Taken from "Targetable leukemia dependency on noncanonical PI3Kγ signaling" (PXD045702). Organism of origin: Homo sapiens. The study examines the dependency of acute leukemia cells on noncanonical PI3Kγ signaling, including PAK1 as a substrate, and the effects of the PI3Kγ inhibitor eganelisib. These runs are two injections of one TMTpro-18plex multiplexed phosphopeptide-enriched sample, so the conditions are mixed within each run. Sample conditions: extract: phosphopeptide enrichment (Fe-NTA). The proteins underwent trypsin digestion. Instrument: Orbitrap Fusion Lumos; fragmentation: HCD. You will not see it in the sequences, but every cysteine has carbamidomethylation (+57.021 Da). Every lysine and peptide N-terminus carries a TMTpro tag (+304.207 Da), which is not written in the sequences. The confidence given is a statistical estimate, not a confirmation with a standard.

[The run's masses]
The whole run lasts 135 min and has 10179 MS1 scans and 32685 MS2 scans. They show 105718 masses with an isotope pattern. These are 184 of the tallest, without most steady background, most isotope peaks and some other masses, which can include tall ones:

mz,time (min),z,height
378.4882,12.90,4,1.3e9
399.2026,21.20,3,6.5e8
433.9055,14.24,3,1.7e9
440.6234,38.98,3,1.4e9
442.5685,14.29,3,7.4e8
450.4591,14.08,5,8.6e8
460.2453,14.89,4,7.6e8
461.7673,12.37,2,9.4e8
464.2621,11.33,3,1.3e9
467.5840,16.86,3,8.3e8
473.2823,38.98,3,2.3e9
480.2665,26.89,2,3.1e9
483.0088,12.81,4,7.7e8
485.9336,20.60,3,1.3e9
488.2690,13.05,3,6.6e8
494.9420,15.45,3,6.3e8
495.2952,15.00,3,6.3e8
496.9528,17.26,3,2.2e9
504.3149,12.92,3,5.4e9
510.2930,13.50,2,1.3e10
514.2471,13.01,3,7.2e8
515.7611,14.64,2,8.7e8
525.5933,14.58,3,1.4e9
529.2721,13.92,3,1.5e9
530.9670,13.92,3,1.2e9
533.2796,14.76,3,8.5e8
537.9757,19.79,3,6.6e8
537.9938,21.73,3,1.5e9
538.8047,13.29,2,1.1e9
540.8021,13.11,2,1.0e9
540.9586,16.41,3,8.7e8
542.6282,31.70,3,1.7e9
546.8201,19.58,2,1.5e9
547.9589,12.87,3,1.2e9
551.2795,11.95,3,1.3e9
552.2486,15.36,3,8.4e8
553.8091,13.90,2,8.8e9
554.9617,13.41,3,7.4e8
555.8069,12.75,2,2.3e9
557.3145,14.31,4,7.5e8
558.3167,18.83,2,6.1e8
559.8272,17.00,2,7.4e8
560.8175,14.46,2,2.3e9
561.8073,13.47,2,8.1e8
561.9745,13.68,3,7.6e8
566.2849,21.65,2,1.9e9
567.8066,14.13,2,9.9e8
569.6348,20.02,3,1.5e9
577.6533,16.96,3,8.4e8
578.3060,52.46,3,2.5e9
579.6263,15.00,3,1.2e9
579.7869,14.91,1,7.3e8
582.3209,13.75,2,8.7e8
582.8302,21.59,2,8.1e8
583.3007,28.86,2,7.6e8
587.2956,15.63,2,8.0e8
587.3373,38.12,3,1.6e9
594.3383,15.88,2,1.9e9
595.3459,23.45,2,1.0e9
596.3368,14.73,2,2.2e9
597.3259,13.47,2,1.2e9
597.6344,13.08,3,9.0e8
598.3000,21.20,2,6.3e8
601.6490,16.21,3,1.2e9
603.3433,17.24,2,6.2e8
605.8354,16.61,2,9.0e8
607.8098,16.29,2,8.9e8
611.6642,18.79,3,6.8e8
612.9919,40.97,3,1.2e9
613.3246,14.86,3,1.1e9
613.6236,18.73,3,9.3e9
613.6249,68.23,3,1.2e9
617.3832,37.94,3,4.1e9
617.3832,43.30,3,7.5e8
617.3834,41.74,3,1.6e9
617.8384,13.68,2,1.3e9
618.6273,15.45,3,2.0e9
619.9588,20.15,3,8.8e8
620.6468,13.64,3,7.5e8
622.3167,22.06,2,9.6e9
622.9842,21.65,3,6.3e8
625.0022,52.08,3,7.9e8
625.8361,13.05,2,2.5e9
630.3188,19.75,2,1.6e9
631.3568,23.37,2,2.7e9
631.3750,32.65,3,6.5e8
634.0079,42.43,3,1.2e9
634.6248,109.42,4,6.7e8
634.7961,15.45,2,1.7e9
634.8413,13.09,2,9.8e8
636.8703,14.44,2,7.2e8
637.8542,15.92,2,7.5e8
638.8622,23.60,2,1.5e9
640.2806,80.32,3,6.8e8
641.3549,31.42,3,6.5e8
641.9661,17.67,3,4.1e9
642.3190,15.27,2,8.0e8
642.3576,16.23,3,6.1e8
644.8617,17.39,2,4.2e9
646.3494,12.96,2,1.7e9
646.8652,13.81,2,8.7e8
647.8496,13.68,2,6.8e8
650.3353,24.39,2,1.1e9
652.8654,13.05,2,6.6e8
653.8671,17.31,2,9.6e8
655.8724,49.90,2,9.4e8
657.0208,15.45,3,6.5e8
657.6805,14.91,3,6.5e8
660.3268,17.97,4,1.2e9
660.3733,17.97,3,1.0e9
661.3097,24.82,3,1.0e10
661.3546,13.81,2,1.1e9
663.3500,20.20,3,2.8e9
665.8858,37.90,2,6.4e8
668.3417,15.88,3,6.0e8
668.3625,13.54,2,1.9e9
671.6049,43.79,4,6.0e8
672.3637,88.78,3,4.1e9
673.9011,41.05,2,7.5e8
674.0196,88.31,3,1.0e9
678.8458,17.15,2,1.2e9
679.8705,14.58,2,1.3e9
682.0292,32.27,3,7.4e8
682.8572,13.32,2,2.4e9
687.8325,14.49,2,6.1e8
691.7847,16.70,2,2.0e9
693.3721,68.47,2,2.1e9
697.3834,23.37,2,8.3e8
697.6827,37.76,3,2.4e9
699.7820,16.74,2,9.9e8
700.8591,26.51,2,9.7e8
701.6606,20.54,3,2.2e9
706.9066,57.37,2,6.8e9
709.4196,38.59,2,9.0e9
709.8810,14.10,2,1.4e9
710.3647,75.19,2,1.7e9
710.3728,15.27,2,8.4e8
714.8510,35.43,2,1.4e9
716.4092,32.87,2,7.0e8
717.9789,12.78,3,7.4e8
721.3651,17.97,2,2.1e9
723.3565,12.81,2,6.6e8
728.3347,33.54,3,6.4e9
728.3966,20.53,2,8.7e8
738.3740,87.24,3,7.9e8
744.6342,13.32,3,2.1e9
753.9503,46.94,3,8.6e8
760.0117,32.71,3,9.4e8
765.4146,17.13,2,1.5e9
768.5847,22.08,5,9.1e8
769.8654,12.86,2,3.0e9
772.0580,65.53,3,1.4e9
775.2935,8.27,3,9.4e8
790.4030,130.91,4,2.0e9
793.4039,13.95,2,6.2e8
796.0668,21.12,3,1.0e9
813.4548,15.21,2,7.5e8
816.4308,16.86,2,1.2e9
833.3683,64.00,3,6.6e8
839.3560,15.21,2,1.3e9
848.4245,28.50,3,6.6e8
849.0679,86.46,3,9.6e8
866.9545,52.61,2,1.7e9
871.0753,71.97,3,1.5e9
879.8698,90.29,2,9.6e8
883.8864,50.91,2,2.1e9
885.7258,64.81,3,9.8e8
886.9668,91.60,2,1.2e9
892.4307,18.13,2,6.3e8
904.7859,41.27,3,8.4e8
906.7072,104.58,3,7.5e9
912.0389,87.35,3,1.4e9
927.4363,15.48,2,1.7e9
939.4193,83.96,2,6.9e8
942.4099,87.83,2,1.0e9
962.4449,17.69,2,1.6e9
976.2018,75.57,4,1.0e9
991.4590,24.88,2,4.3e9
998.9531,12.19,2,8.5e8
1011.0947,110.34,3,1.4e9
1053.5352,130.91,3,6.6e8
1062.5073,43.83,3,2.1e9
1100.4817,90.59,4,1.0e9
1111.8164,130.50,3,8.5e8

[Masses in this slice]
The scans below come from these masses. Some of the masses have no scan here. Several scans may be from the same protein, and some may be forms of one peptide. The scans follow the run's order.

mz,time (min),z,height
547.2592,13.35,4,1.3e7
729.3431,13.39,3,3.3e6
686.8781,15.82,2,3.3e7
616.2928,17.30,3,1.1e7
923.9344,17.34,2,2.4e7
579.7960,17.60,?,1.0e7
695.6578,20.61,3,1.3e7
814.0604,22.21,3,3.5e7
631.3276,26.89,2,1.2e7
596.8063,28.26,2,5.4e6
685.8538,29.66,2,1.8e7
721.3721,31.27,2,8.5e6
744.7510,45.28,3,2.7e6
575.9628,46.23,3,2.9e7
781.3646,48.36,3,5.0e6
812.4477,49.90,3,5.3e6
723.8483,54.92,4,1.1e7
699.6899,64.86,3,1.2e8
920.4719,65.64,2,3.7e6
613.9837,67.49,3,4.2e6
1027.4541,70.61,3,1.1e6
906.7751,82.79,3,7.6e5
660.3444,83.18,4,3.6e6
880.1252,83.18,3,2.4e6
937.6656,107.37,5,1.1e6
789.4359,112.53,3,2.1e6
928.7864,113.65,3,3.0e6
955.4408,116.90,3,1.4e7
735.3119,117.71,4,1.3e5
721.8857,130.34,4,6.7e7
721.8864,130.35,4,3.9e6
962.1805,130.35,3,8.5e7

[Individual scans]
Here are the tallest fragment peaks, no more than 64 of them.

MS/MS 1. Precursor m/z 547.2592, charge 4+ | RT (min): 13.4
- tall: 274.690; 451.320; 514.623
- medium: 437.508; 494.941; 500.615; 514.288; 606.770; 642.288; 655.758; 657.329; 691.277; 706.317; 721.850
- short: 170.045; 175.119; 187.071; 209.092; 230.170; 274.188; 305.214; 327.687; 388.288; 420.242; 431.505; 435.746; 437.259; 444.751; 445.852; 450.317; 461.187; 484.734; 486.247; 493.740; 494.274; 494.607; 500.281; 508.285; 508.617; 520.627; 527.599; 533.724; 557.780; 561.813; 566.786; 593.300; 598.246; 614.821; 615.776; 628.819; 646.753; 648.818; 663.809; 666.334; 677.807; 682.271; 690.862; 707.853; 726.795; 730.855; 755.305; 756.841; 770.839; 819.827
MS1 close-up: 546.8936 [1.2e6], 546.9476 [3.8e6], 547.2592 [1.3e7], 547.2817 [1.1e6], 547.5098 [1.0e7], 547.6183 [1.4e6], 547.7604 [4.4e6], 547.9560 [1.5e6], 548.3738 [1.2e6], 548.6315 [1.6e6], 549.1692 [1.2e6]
Best candidate: RRS[+79.9663]S[+79.9663]DEDAAGEPK (confident)
Annotation: 274.690 [y2++] | 451.320 [y1+] | 655.758 [b7++] | 691.277 [b8++] | 437.508 [b7+++] | 606.770 [b7-H3PO4++] | 706.317 [b10-H3PO4++] | 642.288 [b8-H3PO4++] | 677.807 [b9-H3PO4++] | 755.305 [b10++] | 187.071 [int DA] | 770.839 [b11-H3PO4++] | 461.187 [b8+++] | 533.724 [b5++] | 726.795 [b9++] | 484.734 [b5-H3PO4++] | 305.214 [tag ion] | 646.753 [b7-H2O++] | 598.246 [b6++] | 682.271 [b8-H2O++] | 819.827 [b11++]

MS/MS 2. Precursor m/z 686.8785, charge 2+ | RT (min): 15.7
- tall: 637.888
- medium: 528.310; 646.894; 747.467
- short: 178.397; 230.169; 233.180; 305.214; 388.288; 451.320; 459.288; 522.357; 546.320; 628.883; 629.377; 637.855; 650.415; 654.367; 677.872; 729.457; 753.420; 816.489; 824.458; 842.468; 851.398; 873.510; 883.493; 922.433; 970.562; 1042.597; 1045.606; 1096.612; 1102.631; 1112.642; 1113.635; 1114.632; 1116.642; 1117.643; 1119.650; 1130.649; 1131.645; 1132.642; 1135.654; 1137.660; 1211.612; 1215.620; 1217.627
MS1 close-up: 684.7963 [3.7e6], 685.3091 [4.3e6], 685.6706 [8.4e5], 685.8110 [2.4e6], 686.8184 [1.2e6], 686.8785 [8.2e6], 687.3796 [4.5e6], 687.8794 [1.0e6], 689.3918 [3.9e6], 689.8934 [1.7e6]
Best candidate: PGS[+79.9663]PQAK (confident)
Annotation: 637.888 [prec-H3PO4++] | 747.467 [y4+] | 528.310 [b3-H3PO4+] | 451.320 [y1+] | 305.214 [tag ion] | 522.357 [y2+] | 816.489 [y5-H3PO4+] | 753.420 [b5-H3PO4+] | 824.458 [b6-H3PO4+] | 677.872 [prec-H2O++] | 459.288 [b2+] | 922.433 [b6+] | 873.510 [y6-H3PO4+] | 650.415 [y3+] | 851.398 [b5+] | 729.457 [y4-H2O+]

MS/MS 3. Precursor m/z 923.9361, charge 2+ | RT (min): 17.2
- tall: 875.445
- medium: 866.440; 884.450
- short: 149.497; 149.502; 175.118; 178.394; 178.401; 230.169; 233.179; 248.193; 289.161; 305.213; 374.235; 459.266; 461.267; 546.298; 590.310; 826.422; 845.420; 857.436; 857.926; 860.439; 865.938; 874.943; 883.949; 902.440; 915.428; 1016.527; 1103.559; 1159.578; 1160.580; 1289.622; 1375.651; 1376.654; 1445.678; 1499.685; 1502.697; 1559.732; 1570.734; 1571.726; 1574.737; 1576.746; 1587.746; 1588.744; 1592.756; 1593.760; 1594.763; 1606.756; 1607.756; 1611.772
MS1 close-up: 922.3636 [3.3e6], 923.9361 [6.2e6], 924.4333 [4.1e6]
Best candidate: S[+79.9663]SEGSLGGQNSGIGGR (confident)
Annotation: 874.943 [prec-H3PO4++] | 1159.578 [y13+] | 902.440 [y10+] | 459.266 [y5+] | 590.310 [b3-H3PO4+] | 289.161 [y3+] | 175.118 [y1+] | 305.213 [tag ion] | 546.298 [y6+] | 845.420 [y9+] | 461.267 [b2-H3PO4+] | 1375.651 [y15+]

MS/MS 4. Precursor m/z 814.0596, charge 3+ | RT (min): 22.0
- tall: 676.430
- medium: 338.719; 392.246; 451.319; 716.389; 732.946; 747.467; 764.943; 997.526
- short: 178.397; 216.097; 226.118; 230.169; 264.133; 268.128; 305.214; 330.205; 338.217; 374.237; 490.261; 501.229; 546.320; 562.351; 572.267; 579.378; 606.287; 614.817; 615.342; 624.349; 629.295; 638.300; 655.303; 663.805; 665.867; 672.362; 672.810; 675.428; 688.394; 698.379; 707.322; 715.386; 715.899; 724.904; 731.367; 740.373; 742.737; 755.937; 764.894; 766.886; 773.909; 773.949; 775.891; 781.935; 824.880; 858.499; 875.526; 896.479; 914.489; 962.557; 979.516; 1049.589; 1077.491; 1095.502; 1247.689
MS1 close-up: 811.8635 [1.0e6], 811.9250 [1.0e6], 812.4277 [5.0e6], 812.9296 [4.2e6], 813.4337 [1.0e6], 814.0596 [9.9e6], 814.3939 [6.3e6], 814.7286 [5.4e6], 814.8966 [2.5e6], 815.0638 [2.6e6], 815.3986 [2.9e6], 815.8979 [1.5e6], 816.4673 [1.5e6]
Best candidate: SPGS[+79.9663]TPTT[+79.9663]PTSSQAPQK (tentative) or SPGST[+79.9663]PTT[+79.9663]PTSSQAPQK (tentative)
The peaks do not settle the modification site.
Annotation (first sequence): 676.430 [y3+] | 716.389 [b5-H3PO4+] | 338.719 [y3++] | 747.467 [y4+] | 451.319 [y1+] | 392.246 [b1+] | 1095.502 [b8-H3PO4+] | 579.378 [y2+] | 615.342 [b4-H3PO4+] | 962.557 [y6+] | 914.489 [b7-H3PO4+] | 665.867 [y10-H3PO4++] | 1049.589 [y7+] | 374.237 [y4++] | 572.267 [int PTSSQA] | 562.351 [y2-NH3+] | 546.320 [b3+] | 330.205 [y3-NH3++] | 875.526 [y5+] | 305.214 [tag ion] | 624.349 [y9++] | 1247.689 [y9+] | 226.118 [int PQ] | 858.499 [y5-NH3+] | 216.097 [int SQ] | 501.229 [int PTSSQ]

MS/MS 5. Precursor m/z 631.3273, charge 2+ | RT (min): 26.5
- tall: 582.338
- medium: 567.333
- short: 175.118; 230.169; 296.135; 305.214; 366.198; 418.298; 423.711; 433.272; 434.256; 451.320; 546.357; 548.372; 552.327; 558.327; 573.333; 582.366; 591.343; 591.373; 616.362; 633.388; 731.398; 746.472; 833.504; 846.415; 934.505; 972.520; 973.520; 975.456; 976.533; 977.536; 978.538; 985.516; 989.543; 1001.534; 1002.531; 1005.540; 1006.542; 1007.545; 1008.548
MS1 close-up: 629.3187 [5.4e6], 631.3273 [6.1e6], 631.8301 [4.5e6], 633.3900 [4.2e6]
Best candidate: QLSLSS[+79.9663]SR (tentative) or QLSLSSS[+79.9663]R (tentative)
The peaks do not settle the modification site.
Annotation (first sequence): 582.338 [prec-H3PO4++] | 833.504 [b5+] | 616.362 [b3-NH3+] | 633.388 [b3+] | 746.472 [b4+] | 433.272 [b1+] | 305.214 [tag ion] | 546.357 [b2+] | 731.398 [y7-H3PO4+] | 175.118 [y1+]

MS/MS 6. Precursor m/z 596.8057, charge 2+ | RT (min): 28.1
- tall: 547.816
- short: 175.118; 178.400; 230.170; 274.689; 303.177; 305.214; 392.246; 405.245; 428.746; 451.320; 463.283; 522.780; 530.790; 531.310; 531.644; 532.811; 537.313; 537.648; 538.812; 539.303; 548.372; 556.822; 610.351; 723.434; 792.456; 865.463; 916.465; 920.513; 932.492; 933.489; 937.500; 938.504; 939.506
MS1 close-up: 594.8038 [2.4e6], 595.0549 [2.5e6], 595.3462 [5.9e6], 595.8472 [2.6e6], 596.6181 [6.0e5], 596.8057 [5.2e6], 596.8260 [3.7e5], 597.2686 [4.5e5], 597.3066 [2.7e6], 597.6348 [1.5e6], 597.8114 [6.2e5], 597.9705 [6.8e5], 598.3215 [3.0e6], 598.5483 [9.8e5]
Best candidate: SAFLS[+79.9663]QR (confident)
Annotation: 547.816 [prec-H3PO4++] | 175.118 [y1+] | 610.351 [b3+] | 303.177 [y2+] | 305.214 [tag ion] | 792.456 [b5-H3PO4+] | 723.434 [b4+] | 392.246 [b1+] | 463.283 [b2+] | 920.513 [b6-H3PO4+]

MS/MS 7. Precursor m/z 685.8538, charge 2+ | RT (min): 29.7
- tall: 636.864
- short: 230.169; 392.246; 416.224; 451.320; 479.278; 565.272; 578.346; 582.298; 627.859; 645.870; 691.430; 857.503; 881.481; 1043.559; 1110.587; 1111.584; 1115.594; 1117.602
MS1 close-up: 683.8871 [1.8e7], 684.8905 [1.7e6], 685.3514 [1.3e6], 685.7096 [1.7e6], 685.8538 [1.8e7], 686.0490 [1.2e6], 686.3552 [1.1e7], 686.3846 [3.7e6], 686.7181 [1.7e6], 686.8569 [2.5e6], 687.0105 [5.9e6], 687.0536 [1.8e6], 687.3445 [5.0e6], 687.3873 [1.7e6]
Best candidate: SSVLPS[+79.9663]PSGR (confident)
Annotation: 636.864 [prec-H3PO4++] | 416.224 [y4+] | 691.430 [b4+] | 582.298 [y6-H3PO4+] | 857.503 [b6-H3PO4+] | 578.346 [b3+] | 881.481 [y9-H3PO4+] | 392.246 [b1+] | 479.278 [b2+]

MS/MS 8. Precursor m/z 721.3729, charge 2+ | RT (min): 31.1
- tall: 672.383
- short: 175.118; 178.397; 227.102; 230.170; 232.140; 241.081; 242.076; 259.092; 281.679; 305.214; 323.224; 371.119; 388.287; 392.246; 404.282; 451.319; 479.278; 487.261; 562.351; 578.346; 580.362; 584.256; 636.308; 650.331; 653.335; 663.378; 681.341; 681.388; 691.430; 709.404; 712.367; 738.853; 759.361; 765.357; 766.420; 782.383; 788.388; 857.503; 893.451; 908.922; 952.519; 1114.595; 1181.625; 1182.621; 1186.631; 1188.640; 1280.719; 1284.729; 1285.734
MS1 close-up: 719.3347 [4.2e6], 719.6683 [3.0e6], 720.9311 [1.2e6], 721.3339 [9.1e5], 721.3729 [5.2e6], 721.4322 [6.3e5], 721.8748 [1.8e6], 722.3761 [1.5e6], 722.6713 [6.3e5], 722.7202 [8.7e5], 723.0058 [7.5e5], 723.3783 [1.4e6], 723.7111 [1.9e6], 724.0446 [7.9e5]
Best candidate: SSVLPS[+79.9663]PSAGR (confident)
Annotation: 672.383 [prec-H3PO4++] | 487.261 [y5+] | 691.430 [b4+] | 653.335 [y7-H3PO4+] | 857.503 [b6-H3PO4+] | 578.346 [b3+] | 305.214 [tag ion] | 952.519 [y10-H3PO4+] | 175.118 [y1+] | 712.367 [prec-H2O++] | 392.246 [b1+] | 479.278 [b2+] | 766.420 [y8-H3PO4+] | 232.140 [y2+]

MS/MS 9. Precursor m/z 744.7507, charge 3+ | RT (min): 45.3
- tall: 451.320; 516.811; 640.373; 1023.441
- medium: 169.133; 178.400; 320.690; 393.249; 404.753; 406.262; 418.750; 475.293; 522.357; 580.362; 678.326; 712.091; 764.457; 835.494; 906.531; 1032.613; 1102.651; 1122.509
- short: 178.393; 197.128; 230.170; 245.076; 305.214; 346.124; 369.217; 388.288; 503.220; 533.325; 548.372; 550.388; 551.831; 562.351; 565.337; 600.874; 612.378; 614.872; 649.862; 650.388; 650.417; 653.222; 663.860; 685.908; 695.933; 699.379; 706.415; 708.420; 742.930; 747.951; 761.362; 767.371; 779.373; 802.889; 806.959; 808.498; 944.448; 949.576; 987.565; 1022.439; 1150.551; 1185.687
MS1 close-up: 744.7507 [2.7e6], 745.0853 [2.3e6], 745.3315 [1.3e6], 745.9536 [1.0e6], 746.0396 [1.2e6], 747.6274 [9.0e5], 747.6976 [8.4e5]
Best candidate: TPHPVLT[+79.9663]PVAANQAK (confident)
Annotation: 516.811 [b7-H3PO4++] | 451.320 [y1+] | 640.373 [b3+] | 418.750 [b5++] | 906.531 [y6+] | 1102.651 [y8+] | 320.690 [b3++] | 835.494 [y5+] | 522.357 [y2+] | 764.457 [y4+] | 712.091 [prec-H3PO4+++] | 406.262 [b1+] | 475.293 [b6++] | 1032.613 [b7-H3PO4+] | 169.133 [int PV-CO] | 305.214 [tag ion] | 747.951 [y12-H3PO4++] | 197.128 [int PV] | 614.872 [b9-H3PO4++] | 551.831 [y8++] | 1185.687 [y9-H3PO4+] | 650.388 [b10-H3PO4++] | 685.908 [b11-H3PO4++] | 565.337 [b8-H3PO4++] | 612.378 [a3+] | 650.417 [y3+] | 369.217 [b4++] | 663.860 [b9++] | 949.576 [b6+] | 742.930 [b12-H3PO4++] | 806.959 [b13-H3PO4++] | 699.379 [b10++]

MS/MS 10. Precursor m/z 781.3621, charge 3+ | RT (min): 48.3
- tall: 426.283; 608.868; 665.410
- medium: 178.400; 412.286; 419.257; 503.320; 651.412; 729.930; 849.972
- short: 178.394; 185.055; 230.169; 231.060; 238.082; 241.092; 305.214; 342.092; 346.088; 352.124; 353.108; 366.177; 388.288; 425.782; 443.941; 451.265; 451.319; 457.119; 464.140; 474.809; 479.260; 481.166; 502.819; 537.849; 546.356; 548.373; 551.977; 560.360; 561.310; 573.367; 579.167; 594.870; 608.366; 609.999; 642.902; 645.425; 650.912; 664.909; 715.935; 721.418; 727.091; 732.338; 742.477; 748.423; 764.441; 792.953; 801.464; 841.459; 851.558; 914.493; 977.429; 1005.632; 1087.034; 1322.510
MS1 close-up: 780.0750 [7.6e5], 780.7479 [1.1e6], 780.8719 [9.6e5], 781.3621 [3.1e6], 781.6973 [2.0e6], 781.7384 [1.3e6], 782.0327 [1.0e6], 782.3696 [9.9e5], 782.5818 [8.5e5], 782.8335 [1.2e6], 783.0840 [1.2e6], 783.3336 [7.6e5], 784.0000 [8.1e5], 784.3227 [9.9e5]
Best candidate: unidentified

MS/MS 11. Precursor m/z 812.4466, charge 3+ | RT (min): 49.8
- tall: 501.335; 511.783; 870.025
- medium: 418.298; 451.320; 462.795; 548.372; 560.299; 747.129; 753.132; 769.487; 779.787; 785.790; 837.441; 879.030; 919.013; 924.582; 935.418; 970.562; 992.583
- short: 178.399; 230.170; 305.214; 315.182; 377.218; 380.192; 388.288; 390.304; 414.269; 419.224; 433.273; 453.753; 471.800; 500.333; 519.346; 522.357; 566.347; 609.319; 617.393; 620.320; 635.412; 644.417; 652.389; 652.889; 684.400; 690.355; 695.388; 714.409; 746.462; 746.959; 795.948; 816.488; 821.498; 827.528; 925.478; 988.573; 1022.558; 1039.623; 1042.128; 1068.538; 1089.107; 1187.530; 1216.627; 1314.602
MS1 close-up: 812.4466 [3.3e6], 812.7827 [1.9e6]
Best candidate: IT[+79.9663]PPAAKPGS[+79.9663]PQAK (confident)
Annotation: 501.335 [b2-H3PO4+] | 870.025 [y12-H3PO4++] | 779.787 [prec-H3PO4+++] | 970.562 [y7-H3PO4+] | 451.320 [y1+] | 919.013 [y12++] | 769.487 [int PPAAK] | 418.298 [b1+] | 1068.538 [y7+] | 305.214 [tag ion] | 684.400 [b7++] | 795.948 [b10-H3PO4++] | 522.357 [y2+] | 635.412 [b7-H3PO4++] | 390.304 [a1+] | 816.488 [y5-H3PO4+] | 821.498 [y11-H3PO4++]

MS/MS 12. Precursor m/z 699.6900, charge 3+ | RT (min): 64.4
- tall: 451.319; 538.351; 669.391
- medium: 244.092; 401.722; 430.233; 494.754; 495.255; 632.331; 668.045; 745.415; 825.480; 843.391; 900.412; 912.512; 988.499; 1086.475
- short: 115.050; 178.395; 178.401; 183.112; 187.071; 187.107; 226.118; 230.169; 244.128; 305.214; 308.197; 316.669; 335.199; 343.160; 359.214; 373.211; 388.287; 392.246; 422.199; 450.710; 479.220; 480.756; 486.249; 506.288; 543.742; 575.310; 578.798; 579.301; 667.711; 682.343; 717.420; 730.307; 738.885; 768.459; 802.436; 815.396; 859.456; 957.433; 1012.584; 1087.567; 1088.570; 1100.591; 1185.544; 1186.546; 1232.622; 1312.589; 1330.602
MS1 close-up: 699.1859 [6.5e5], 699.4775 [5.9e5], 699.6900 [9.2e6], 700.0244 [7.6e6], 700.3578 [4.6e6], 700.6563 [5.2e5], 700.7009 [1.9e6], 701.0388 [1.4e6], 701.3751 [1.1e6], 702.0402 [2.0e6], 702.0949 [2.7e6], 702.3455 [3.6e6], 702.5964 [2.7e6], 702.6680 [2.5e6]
Best candidate: SNS[+79.9663]GLGGEVSGVMSK (confident)
Annotation: 538.351 [y2+] | 669.391 [y3+] | 451.319 [y1+] | 843.391 [b5+] | 1086.475 [b8+] | 912.512 [y6+] | 244.092 [int GGE] | 745.415 [b5-H3PO4+] | 988.499 [b8-H3PO4+] | 632.331 [b4-H3PO4+] | 825.480 [y5+] | 900.412 [b6+] | 730.307 [b4+] | 802.436 [b6-H3PO4+] | 815.396 [a5+] | 957.433 [b7+] | 187.071 [int GE] | 244.128 [int VSG] | 768.459 [y4+] | 859.456 [b7-H3PO4+] | 1186.546 [b9+ isotope] | 226.118 [int VSG-H2O] | 575.310 [b3-H3PO4+] | 305.214 [tag ion] | 1185.544 [b9+] | 1088.570 [b9-H3PO4+ isotope] | 1087.567 [b9-H3PO4+] | 506.288 [b2+] | 115.050 [int GG] | 392.246 [b1+] | 187.107 [int VS] | 343.160 [int GGEV] | 335.199 [y3++]

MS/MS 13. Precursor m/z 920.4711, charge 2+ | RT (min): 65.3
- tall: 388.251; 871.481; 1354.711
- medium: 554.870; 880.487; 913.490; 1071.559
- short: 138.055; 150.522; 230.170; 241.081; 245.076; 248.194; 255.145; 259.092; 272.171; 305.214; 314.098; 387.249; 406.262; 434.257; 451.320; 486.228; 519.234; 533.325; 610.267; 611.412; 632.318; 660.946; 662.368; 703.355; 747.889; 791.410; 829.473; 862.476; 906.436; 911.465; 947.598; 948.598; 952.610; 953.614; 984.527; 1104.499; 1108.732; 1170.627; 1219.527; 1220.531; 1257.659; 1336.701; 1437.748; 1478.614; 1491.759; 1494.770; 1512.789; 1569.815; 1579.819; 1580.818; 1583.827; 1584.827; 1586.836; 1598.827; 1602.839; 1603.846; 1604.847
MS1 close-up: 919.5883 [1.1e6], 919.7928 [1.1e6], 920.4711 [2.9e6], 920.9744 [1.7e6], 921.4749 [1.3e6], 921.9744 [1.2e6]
Best candidate: T[+79.9663]PSVSAPLALSCPR (confident)
Annotation: 1354.711 [y13+] | 871.481 [prec-H3PO4++] | 913.490 [y8+] | 1071.559 [y10+] | 1336.701 [y13-H2O+] | 1170.627 [y11+] | 984.527 [y9+] | 305.214 [tag ion] | 1257.659 [y12+] | 911.465 [prec-H2O++] | 829.473 [b6-H3PO4+] | 255.145 [y2-NH3+] | 272.171 [y2+] | 486.228 [b1+] | 703.355 [y6+] | 519.234 [y4+] | 632.318 [y5+]

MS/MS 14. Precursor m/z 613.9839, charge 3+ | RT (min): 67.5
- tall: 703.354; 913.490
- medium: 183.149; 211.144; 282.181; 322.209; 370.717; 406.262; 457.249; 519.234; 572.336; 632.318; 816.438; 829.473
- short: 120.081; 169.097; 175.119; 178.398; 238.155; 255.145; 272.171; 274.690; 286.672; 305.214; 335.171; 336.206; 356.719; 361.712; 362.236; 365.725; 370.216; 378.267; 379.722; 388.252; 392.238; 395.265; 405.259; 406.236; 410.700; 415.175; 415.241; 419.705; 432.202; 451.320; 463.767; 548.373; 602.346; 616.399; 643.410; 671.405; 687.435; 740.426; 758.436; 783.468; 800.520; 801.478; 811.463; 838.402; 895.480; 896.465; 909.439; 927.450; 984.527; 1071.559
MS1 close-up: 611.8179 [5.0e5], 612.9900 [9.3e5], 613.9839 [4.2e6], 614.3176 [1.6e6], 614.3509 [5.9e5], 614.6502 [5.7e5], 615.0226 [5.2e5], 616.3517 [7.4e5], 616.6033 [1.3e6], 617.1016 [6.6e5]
The same neutral mass as scan 13, in a different charge state, but 2 min later. A modification may sit on another residue here, which would move the fragments between the two sites. Recurring here: scan 13's y2+, y4+, y5+, y6+, y8+, y9+ and y10+.
Best candidate: TPS[+79.9663]VSAPLALSCPR (confident)
Annotation: 913.490 [y8+] | 703.354 [y6+] | 406.262 [b1+] | 816.438 [y7+] | 632.318 [y5+] | 829.473 [b6-H3PO4+] | 183.149 [int PL-CO] | 519.234 [y4+] | 457.249 [y8++] | 572.336 [b3-H3PO4+] | 211.144 [int PL] | 282.181 [int APL] | 671.405 [b4-H3PO4+] | 758.436 [b5-H3PO4+] | 909.439 [b6-H2O+] | 927.450 [b6+] | 838.402 [b5-H2O+] | 432.202 [y3+] | 984.527 [y9+] | 255.145 [y2-NH3+] | 272.171 [y2+] | 1071.559 [y10+] | 169.097 [int AP] | 395.265 [int PLAL] | 175.119 [y1+] | 305.214 [tag ion] | 896.465 [y8-NH3+] | 415.175 [y3-NH3+] | 895.480 [y8-H2O+] | 378.267 [a1+]

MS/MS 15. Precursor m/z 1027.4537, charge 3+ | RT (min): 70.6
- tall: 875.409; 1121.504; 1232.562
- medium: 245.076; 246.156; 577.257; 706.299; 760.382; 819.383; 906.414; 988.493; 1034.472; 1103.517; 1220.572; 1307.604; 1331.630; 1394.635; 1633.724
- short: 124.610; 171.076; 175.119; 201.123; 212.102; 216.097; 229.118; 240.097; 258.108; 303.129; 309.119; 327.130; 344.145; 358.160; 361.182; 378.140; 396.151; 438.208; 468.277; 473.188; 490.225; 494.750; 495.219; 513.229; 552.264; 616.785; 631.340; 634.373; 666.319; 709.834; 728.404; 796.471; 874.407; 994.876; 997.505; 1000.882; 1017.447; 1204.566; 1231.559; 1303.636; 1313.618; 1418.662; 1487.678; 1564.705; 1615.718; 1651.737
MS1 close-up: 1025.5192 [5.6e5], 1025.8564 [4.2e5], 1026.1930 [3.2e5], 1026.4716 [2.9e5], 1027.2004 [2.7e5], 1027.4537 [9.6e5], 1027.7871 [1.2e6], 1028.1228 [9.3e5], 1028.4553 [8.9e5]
Best candidate: YYEDLDEVSS[+79.9663]TSSVSQSLESEDAR (leaning) or YYEDLDEVSST[+79.9663]SSVSQSLESEDAR (doubtful) or YYEDLDEVSSTS[+79.9663]SVSQSLESEDAR (doubtful)
The peaks do not settle the modification site.
Annotation (first sequence): 1121.504 [y10+] | 1232.562 [b7+] | 875.409 [b4+] | 1103.517 [b6+] | 1331.630 [b8+] | 246.156 [y2+] | 906.414 [y8+] | 988.493 [b5+] | 1307.604 [y12+] | 577.257 [y5+] | 760.382 [b3+] | 1394.635 [y13+] | 245.076 [int ED] | 706.299 [y6+] | 1034.472 [y9+] | 1220.572 [y11+] | 819.383 [y7+] | 631.340 [b2+] | 468.277 [b1+] | 361.182 [y3+] | 175.119 [y1+] | 1651.737 [y16-H3PO4+] | 344.145 [int DLD] | 1418.662 [b9+] | 229.118 [int DL] | 1204.566 [a7+] | 1017.447 [y9-NH3+] | 490.225 [y4+] | 1303.636 [a8+] | 201.123 [int SL] | 1564.705 [y15-H3PO4+] | 1313.618 [b8-H2O+] | 216.097 [int SQ] | 473.188 [int EDLD] | 1487.678 [b10-H3PO4+] | 358.160 [int EDL] | 303.129 [int SQS]

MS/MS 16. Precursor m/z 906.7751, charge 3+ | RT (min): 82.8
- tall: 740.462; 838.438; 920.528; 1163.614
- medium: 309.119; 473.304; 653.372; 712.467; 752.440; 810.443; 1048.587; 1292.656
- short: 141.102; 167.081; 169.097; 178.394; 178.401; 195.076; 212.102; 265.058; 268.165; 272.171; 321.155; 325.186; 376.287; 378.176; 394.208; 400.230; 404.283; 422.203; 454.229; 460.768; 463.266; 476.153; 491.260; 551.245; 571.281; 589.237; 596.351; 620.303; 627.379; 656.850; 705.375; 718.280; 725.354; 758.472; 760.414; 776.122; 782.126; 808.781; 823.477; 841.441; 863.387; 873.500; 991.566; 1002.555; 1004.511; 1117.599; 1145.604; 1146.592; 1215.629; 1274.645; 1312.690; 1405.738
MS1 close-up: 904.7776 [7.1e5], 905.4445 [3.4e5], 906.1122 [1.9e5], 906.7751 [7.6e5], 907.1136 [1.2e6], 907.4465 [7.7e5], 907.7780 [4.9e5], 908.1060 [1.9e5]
Best candidate: VS[+79.9663]PGLPS[+79.9663]PNLEN[+0.9840]GAPAVGPVQPR (fairly confident)
Annotation: 920.528 [y9+] | 740.462 [b5-H3PO4+] | 838.438 [b5+] | 1163.614 [y12+] | 653.372 [y6+] | 1048.587 [y11+] | 1292.656 [y13+] | 473.304 [b2-H3PO4+] | 810.443 [a5+] | 752.440 [y7+] | 627.379 [b4-H3PO4+] | 272.171 [y2+] | 991.566 [y10+] | 725.354 [b4+] | 404.283 [b1+] | 169.097 [int AP] | 823.477 [y8+] | 596.351 [y5+] | 476.153 [int PS[+79.9663]PN] | 460.768 [y9++] | 325.186 [int PNL] | 1274.645 [y13-H2O+] | 1004.511 [b7-H3PO4+] | 212.102 [int PN] | 571.281 [b2+] | 1405.738 [y14+] | 1146.592 [y12-NH3+] | 141.102 [int AP-CO] | 400.230 [y3+] | 265.058 [int S[+79.9663]P] | 376.287 [a1+] | 718.280 [int PS[+79.9663]PNLE] | 454.229 [int PNLE] | 589.237 [int PS[+79.9663]PNL] | 268.165 [int PGL]

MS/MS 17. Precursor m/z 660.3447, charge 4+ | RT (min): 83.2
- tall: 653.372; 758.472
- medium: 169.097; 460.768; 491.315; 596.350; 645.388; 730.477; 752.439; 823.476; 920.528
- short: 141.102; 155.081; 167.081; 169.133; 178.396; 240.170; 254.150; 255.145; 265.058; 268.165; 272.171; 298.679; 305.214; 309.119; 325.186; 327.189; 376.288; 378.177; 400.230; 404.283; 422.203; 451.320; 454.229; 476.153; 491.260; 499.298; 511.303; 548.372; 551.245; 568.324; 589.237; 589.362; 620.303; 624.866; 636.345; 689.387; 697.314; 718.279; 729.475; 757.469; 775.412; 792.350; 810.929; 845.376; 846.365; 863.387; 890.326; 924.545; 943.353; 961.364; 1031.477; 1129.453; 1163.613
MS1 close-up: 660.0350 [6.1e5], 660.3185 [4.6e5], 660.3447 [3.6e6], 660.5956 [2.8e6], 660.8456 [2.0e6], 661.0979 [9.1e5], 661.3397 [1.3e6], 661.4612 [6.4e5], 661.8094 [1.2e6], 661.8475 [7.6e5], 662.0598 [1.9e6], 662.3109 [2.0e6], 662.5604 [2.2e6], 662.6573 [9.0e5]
Against scan 16, this peptide measures about 79.95 Da lighter. Recurring here: that scan's y3+, y5+, y6+, y7+, y8+, y9+, y9++ and y12+. Moved by the same mass: scan 16's b2+ to 491.315, b4+ to 645.388, b5+ to 758.472.
Best candidate: VSPGLPS[+79.9663]PNLEN[+0.9840]GAPAVGPVQPR (fairly confident)
Annotation: 758.472 [b5+] | 653.372 [y6+] | 596.350 [y5+] | 752.439 [y7+] | 645.388 [b4+] | 730.477 [a5+] | 920.528 [y9+] | 169.097 [int AP] | 823.476 [y8+] | 491.315 [b2+] | 460.768 [y9++] | 404.283 [b1+] | 298.679 [y5++] | 141.102 [int AP-CO] | 272.171 [y2+] | 325.186 [int PNL] | 400.230 [y3+] | 499.298 [y4+] | 924.545 [b7-H3PO4+] | 327.189 [y6++] | 268.165 [int PGL] | 589.237 [int PS[+79.9663]PNL] | 476.153 [int PS[+79.9663]PN] | 718.279 [int PS[+79.9663]PNLE] | 1163.613 [y12+] | 255.145 [y2-NH3+] | 155.081 [int PG] | 636.345 [y6-NH3+] | 376.288 [a1+] | 454.229 [int PNLE] | 254.150 [int VGP] | 265.058 [int PS[+79.9663]] | 305.214 [tag ion]

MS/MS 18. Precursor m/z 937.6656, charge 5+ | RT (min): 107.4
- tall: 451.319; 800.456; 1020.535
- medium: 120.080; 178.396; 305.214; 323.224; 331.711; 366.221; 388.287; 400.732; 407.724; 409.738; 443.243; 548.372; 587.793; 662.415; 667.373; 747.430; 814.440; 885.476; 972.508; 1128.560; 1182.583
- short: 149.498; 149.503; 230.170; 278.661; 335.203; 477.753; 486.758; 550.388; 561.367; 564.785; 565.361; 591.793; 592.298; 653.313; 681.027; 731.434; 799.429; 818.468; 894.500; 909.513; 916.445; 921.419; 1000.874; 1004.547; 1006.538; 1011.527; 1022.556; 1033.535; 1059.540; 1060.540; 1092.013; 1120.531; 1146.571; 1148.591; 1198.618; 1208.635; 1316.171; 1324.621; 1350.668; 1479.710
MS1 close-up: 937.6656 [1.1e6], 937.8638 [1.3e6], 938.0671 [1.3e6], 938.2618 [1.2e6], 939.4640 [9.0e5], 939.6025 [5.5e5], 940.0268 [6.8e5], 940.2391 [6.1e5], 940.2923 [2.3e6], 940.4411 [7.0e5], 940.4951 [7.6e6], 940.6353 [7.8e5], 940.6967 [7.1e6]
Best candidate: TFGGFASSSFGEQKPTGTFSSGGGSVASQGFGFSS[+79.9663]PNK (fairly confident)
Annotation: 1020.535 [b14++] | 451.319 [y1+] | 662.415 [y3+] | 120.080 [imm F] | 814.440 [b5+] | 885.476 [b6+] | 667.373 [b4+] | 305.214 [tag ion] | 331.711 [y3++] | 972.508 [b7+] | 747.430 [int GEQK] | 409.738 [y5-H3PO4++] | 1128.560 [b9-H2O+] | 366.221 [y4-H3PO4++] | 1146.571 [b9+] | 818.468 [y5-H3PO4+] | 565.361 [y2+] | 1120.531 [y7+] | 1060.540 [b15-NH3++] | 561.367 [int QK] | 1479.710 [b12+] | 916.445 [y5+] | 1350.668 [b11+] | 1198.618 [b18++] | 1059.540 [b8+] | 1324.621 [y9+] | 731.434 [y4-H3PO4+] | 1022.556 [y7-H3PO4+] | 1011.527 [b14-H2O++]

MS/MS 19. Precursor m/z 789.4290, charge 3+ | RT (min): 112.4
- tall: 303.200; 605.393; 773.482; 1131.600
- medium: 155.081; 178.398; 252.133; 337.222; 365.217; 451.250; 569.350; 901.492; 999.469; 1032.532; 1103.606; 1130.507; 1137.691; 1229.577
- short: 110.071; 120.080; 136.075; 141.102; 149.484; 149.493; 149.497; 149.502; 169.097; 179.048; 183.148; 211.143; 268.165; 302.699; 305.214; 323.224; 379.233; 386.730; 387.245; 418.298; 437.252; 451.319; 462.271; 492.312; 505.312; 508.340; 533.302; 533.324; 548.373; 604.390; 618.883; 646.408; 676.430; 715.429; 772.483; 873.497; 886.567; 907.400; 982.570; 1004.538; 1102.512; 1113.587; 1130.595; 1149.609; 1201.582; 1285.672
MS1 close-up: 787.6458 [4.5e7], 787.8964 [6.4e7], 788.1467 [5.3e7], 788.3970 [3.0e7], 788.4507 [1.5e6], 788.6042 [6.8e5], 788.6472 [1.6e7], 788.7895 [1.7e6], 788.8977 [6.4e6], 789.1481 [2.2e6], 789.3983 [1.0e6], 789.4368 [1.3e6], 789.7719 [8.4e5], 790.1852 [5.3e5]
Best candidate: LDLS[+79.9663]GEMVPGPLPAPGK (confident)
Annotation: 605.393 [y3+] | 773.482 [y5+] | 1131.600 [b8-H3PO4+] | 303.200 [y3++] | 569.350 [y9++] | 1032.532 [b7-H3PO4+] | 901.492 [b6-H3PO4+] | 365.217 [int PGPL] | 1229.577 [b8+] | 252.133 [int PGP] | 1137.691 [y9+] | 999.469 [b6+] | 1130.507 [b7+] | 155.081 [int PG] | 451.319 [y1+] | 183.148 [int PL-CO] | 533.324 [b2+] | 676.430 [y4+] | 715.429 [b4-H3PO4+] | 508.340 [y2+] | 646.408 [b3+] | 387.245 [y5++] | 1201.582 [a8+] | 418.298 [b1+] | 169.097 [int PA] | 141.102 [int PA-CO] | 211.143 [int PL] | 305.214 [tag ion] | 1285.672 [b10-H3PO4+] | 462.271 [int PGPLP] | 1102.512 [a7+] | 379.233 [int PLPA] | 886.567 [y6+] | 618.883 [y10++] | 492.312 [y7++] | 268.165 [int GPL]

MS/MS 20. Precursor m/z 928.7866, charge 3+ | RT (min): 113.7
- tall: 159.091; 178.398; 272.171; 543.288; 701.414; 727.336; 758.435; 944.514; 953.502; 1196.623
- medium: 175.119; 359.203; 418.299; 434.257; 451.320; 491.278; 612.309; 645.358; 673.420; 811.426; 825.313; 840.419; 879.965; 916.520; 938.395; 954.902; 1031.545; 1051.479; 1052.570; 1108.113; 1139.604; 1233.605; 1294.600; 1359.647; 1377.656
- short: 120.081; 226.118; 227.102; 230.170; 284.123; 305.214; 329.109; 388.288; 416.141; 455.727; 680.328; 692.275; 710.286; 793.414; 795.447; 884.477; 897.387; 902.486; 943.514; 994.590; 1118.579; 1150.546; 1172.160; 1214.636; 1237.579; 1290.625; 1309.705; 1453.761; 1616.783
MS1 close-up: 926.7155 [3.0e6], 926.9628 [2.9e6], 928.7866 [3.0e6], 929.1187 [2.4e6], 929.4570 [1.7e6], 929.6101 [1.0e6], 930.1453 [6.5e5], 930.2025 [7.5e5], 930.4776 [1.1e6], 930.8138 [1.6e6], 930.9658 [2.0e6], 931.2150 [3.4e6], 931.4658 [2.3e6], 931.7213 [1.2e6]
Best candidate: EGPLGWSSDGSLGSVLLDS[+79.9663]PSSPR (confident)
Annotation: 758.435 [b5+] | 944.514 [b6+] | 543.288 [y5+] | 701.414 [b4+] | 953.502 [y9-H3PO4+] | 1196.623 [y12-H3PO4+] | 272.171 [y2+] | 727.336 [y7-H3PO4+] | 159.091 [imm W] | 1031.545 [b7+] | 840.419 [y8-H3PO4+] | 1051.479 [y9+] | 1294.600 [y12+] | 916.520 [a6+] | 434.257 [b1+] | 1139.604 [y11-H3PO4+] | 1052.570 [y10-H3PO4+] | 1359.647 [b11-H2O+] | 491.278 [b2+] | 938.395 [y8+] | 612.309 [y6-H3PO4+] | 1233.605 [b9+] | 359.203 [y3+] | 825.313 [y7+] | 1377.656 [b11+] | 175.119 [y1+] | 673.420 [a4+] | 1290.625 [b10+] | 305.214 [tag ion] | 710.286 [y6+] | 1150.546 [y10+] | 1616.783 [b14-H2O+] | 1309.705 [y13-H3PO4+] | 1237.579 [y11+] | 692.275 [y6-H2O+] | 1453.761 [y15-H3PO4+] | 1118.579 [b8+]

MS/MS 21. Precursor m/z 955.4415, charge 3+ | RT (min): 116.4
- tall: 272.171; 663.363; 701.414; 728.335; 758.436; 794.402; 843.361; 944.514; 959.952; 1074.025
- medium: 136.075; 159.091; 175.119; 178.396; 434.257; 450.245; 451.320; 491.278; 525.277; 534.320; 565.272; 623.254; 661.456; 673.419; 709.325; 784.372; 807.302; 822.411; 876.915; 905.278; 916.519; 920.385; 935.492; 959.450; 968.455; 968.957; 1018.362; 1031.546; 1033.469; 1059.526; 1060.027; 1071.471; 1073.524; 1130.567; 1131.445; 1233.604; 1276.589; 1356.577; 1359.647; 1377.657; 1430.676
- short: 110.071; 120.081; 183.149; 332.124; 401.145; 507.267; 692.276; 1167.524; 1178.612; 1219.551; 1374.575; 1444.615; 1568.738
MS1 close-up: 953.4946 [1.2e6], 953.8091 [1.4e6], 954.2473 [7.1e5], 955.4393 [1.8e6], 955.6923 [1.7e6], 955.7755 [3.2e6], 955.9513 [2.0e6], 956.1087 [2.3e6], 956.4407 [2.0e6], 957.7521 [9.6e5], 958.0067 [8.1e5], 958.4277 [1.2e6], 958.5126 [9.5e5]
Compared with scan 20, the neutral mass is about 79.96 Da heavier. The peaks in common include scan 20's b4+, b5+, b6+, b7+, b9+, b11+, y1+ and y2+. Shifted by that mass: that scan's y5+ to 623.254, y7+ to 905.278, y8+ to 1018.362, y9+ to 1131.445, y12+ to 1374.575.
Best candidate: EGPLGWSSDGSLGSVLLDS[+79.9663]PSS[+79.9663]PR (fairly confident) or EGPLGWSSDGSLGSVLLDS[+79.9663]PS[+79.9663]SPR (doubtful)
The peaks do not settle the modification site.
Annotation (first sequence): 758.436 [b5+] | 272.171 [y2+] | 944.514 [b6+] | 701.414 [b4+] | 159.091 [imm W] | 1031.546 [b7+] | 623.254 [y5+] | 916.519 [a6+] | 1033.469 [y9-H3PO4+] | 175.119 [y1+] | 1359.647 [b11-H2O+] | 807.302 [y7-H3PO4+] | 434.257 [b1+] | 525.277 [y5-H3PO4+] | 491.278 [b2+] | 1131.445 [y9+] | 1276.589 [y12-H3PO4+] | 673.419 [a4+] | 1018.362 [y8+] | 905.278 [y7+] | 1233.604 [b9+] | 920.385 [y8-H3PO4+] | 1377.657 [b11+] | 1374.575 [y12+] | 692.276 [y6-H3PO4+]

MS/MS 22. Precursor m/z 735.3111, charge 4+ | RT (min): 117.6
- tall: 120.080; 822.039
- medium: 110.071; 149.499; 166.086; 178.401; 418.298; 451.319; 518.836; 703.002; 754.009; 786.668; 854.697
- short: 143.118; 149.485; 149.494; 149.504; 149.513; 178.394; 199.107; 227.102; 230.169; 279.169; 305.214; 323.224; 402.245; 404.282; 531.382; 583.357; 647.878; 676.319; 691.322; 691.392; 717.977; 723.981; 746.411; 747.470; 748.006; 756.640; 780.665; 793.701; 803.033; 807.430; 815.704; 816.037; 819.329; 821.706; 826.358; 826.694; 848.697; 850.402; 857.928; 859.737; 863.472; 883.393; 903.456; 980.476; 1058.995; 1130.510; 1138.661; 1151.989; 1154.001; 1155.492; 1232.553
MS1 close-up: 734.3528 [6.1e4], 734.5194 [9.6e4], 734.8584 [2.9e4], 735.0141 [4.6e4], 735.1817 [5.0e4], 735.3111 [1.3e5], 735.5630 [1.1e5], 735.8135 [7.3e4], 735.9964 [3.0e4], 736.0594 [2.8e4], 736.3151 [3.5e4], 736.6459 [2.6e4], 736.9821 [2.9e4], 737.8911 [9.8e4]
Best candidate: unidentified

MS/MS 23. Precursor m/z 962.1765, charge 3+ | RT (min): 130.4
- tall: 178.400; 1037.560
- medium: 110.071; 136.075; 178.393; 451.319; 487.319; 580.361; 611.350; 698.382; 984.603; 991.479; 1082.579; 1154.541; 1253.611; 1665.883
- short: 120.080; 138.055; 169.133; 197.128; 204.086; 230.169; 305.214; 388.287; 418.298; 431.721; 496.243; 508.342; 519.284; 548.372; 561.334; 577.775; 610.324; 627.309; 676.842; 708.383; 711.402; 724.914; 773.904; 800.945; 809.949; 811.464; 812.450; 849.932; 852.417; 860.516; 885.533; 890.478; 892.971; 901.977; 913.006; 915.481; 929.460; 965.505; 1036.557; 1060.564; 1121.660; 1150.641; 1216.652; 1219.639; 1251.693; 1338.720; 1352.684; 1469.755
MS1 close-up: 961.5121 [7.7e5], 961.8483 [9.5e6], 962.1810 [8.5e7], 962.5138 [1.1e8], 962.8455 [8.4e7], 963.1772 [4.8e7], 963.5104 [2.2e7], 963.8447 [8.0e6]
Best candidate: LS[+79.9663]PTSLVHPVMSTLPELSCK (fairly confident)
Annotation: 1037.560 [y6+] | 451.319 [y1+] | 487.319 [b2-H3PO4+] | 984.603 [b7-H3PO4+] | 1082.579 [b7+] | 110.071 [imm H] | 1665.883 [y12+] | 698.382 [y3+] | 611.350 [y2+] | 1150.641 [y7+] | 1121.660 [b8-H3PO4+] | 811.464 [y4+] | 561.334 [b8-H3PO4++] | 418.298 [b1+] | 305.214 [tag ion] | 610.324 [b8++] | 965.505 [b6-H2O+] | 1219.639 [b8+] | 169.133 [int PV-CO] | 708.383 [b10++] | 519.284 [y6++] | 773.904 [b11++] | 1338.720 [y9+] | 885.533 [b6-H3PO4+] | 1469.755 [y10+] | 1251.693 [y8+] | 197.128 [int PV] | 892.971 [y13-H2O++] | 724.914 [b11-H3PO4++] | 852.417 [b5-H2O+] | 915.481 [b14-H2O++] | 901.977 [y13++]

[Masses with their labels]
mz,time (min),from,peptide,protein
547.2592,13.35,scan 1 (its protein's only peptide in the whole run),RRS[+79.9663]S[+79.9663]DEDAAGEPK,POLR3C (rests on one peptide)
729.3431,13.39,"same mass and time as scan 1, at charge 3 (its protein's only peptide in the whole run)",RRS[+79.9663]S[+79.9663]DEDAAGEPK,POLR3C (rests on one peptide)
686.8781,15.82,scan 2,PGS[+79.9663]PQAK,NUP214
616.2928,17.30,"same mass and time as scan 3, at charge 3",S[+79.9663]SEGSLGGQNSGIGGR,LIMD1
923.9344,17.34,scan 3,S[+79.9663]SEGSLGGQNSGIGGR,LIMD1
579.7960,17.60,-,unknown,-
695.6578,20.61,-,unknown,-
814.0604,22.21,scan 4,SPGS[+79.9663]TPTT[+79.9663]PTSSQAPQK (site uncertain),NUP214
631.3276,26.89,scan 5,QLSLSS[+79.9663]SR (site uncertain),LIMD1
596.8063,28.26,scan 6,SAFLS[+79.9663]QR,NUP214
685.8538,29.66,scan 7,SSVLPS[+79.9663]PSGR,NUP214
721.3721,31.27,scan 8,SSVLPS[+79.9663]PSAGR,a variant or close relative of NUP214
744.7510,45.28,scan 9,TPHPVLT[+79.9663]PVAANQAK,NUP214
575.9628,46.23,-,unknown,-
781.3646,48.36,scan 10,unknown,-
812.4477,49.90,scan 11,IT[+79.9663]PPAAKPGS[+79.9663]PQAK,NUP214
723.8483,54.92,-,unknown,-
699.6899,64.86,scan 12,SNS[+79.9663]GLGGEVSGVMSK,LIMD1
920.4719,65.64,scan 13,T[+79.9663]PSVSAPLALSCPR,LIMD1
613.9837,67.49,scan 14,TPS[+79.9663]VSAPLALSCPR,LIMD1
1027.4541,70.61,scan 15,YYEDLDEVSS[+79.9663]TSSVSQSLESEDAR (site uncertain),NUP214
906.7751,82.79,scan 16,VS[+79.9663]PGLPS[+79.9663]PNLEN[+0.9840]GAPAVGPVQPR,LIMD1
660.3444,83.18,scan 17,VSPGLPS[+79.9663]PNLEN[+0.9840]GAPAVGPVQPR,LIMD1
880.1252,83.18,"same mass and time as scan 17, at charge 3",VSPGLPS[+79.9663]PNLEN[+0.9840]GAPAVGPVQPR,LIMD1
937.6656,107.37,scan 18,TFGGFASSSFGEQKPTGTFSSGGGSVASQGFGFSS[+79.9663]PNK,NUP214
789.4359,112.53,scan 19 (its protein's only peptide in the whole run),LDLS[+79.9663]GEMVPGPLPAPGK,CEP72 (rests on one peptide)
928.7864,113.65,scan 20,EGPLGWSSDGSLGSVLLDS[+79.9663]PSSPR,LIMD1
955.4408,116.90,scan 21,EGPLGWSSDGSLGSVLLDS[+79.9663]PSS[+79.9663]PR (site uncertain),LIMD1
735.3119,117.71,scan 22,unknown,-
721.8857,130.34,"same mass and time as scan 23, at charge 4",LS[+79.9663]PTSLVHPVMSTLPELSCK,LIMD1
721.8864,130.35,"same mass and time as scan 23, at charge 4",LS[+79.9663]PTSLVHPVMSTLPELSCK,LIMD1
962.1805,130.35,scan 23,LS[+79.9663]PTSLVHPVMSTLPELSCK,LIMD1

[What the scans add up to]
- Scans 2, 4, 6, 7, 8, 9, 11, 15 and 18: 9 peptides of Nuclear pore complex protein Nup214 (NUP214, P35658) or of its close relatives.
- Scans 3, 5, 12, 13, 14, 16, 17, 20, 21 and 23: 7 peptides of LIM domain-containing protein 1 (LIMD1, Q9UGP4). These scans cover residues 231-254, 271-307, 314-328 and 383-426 of its 676 residues.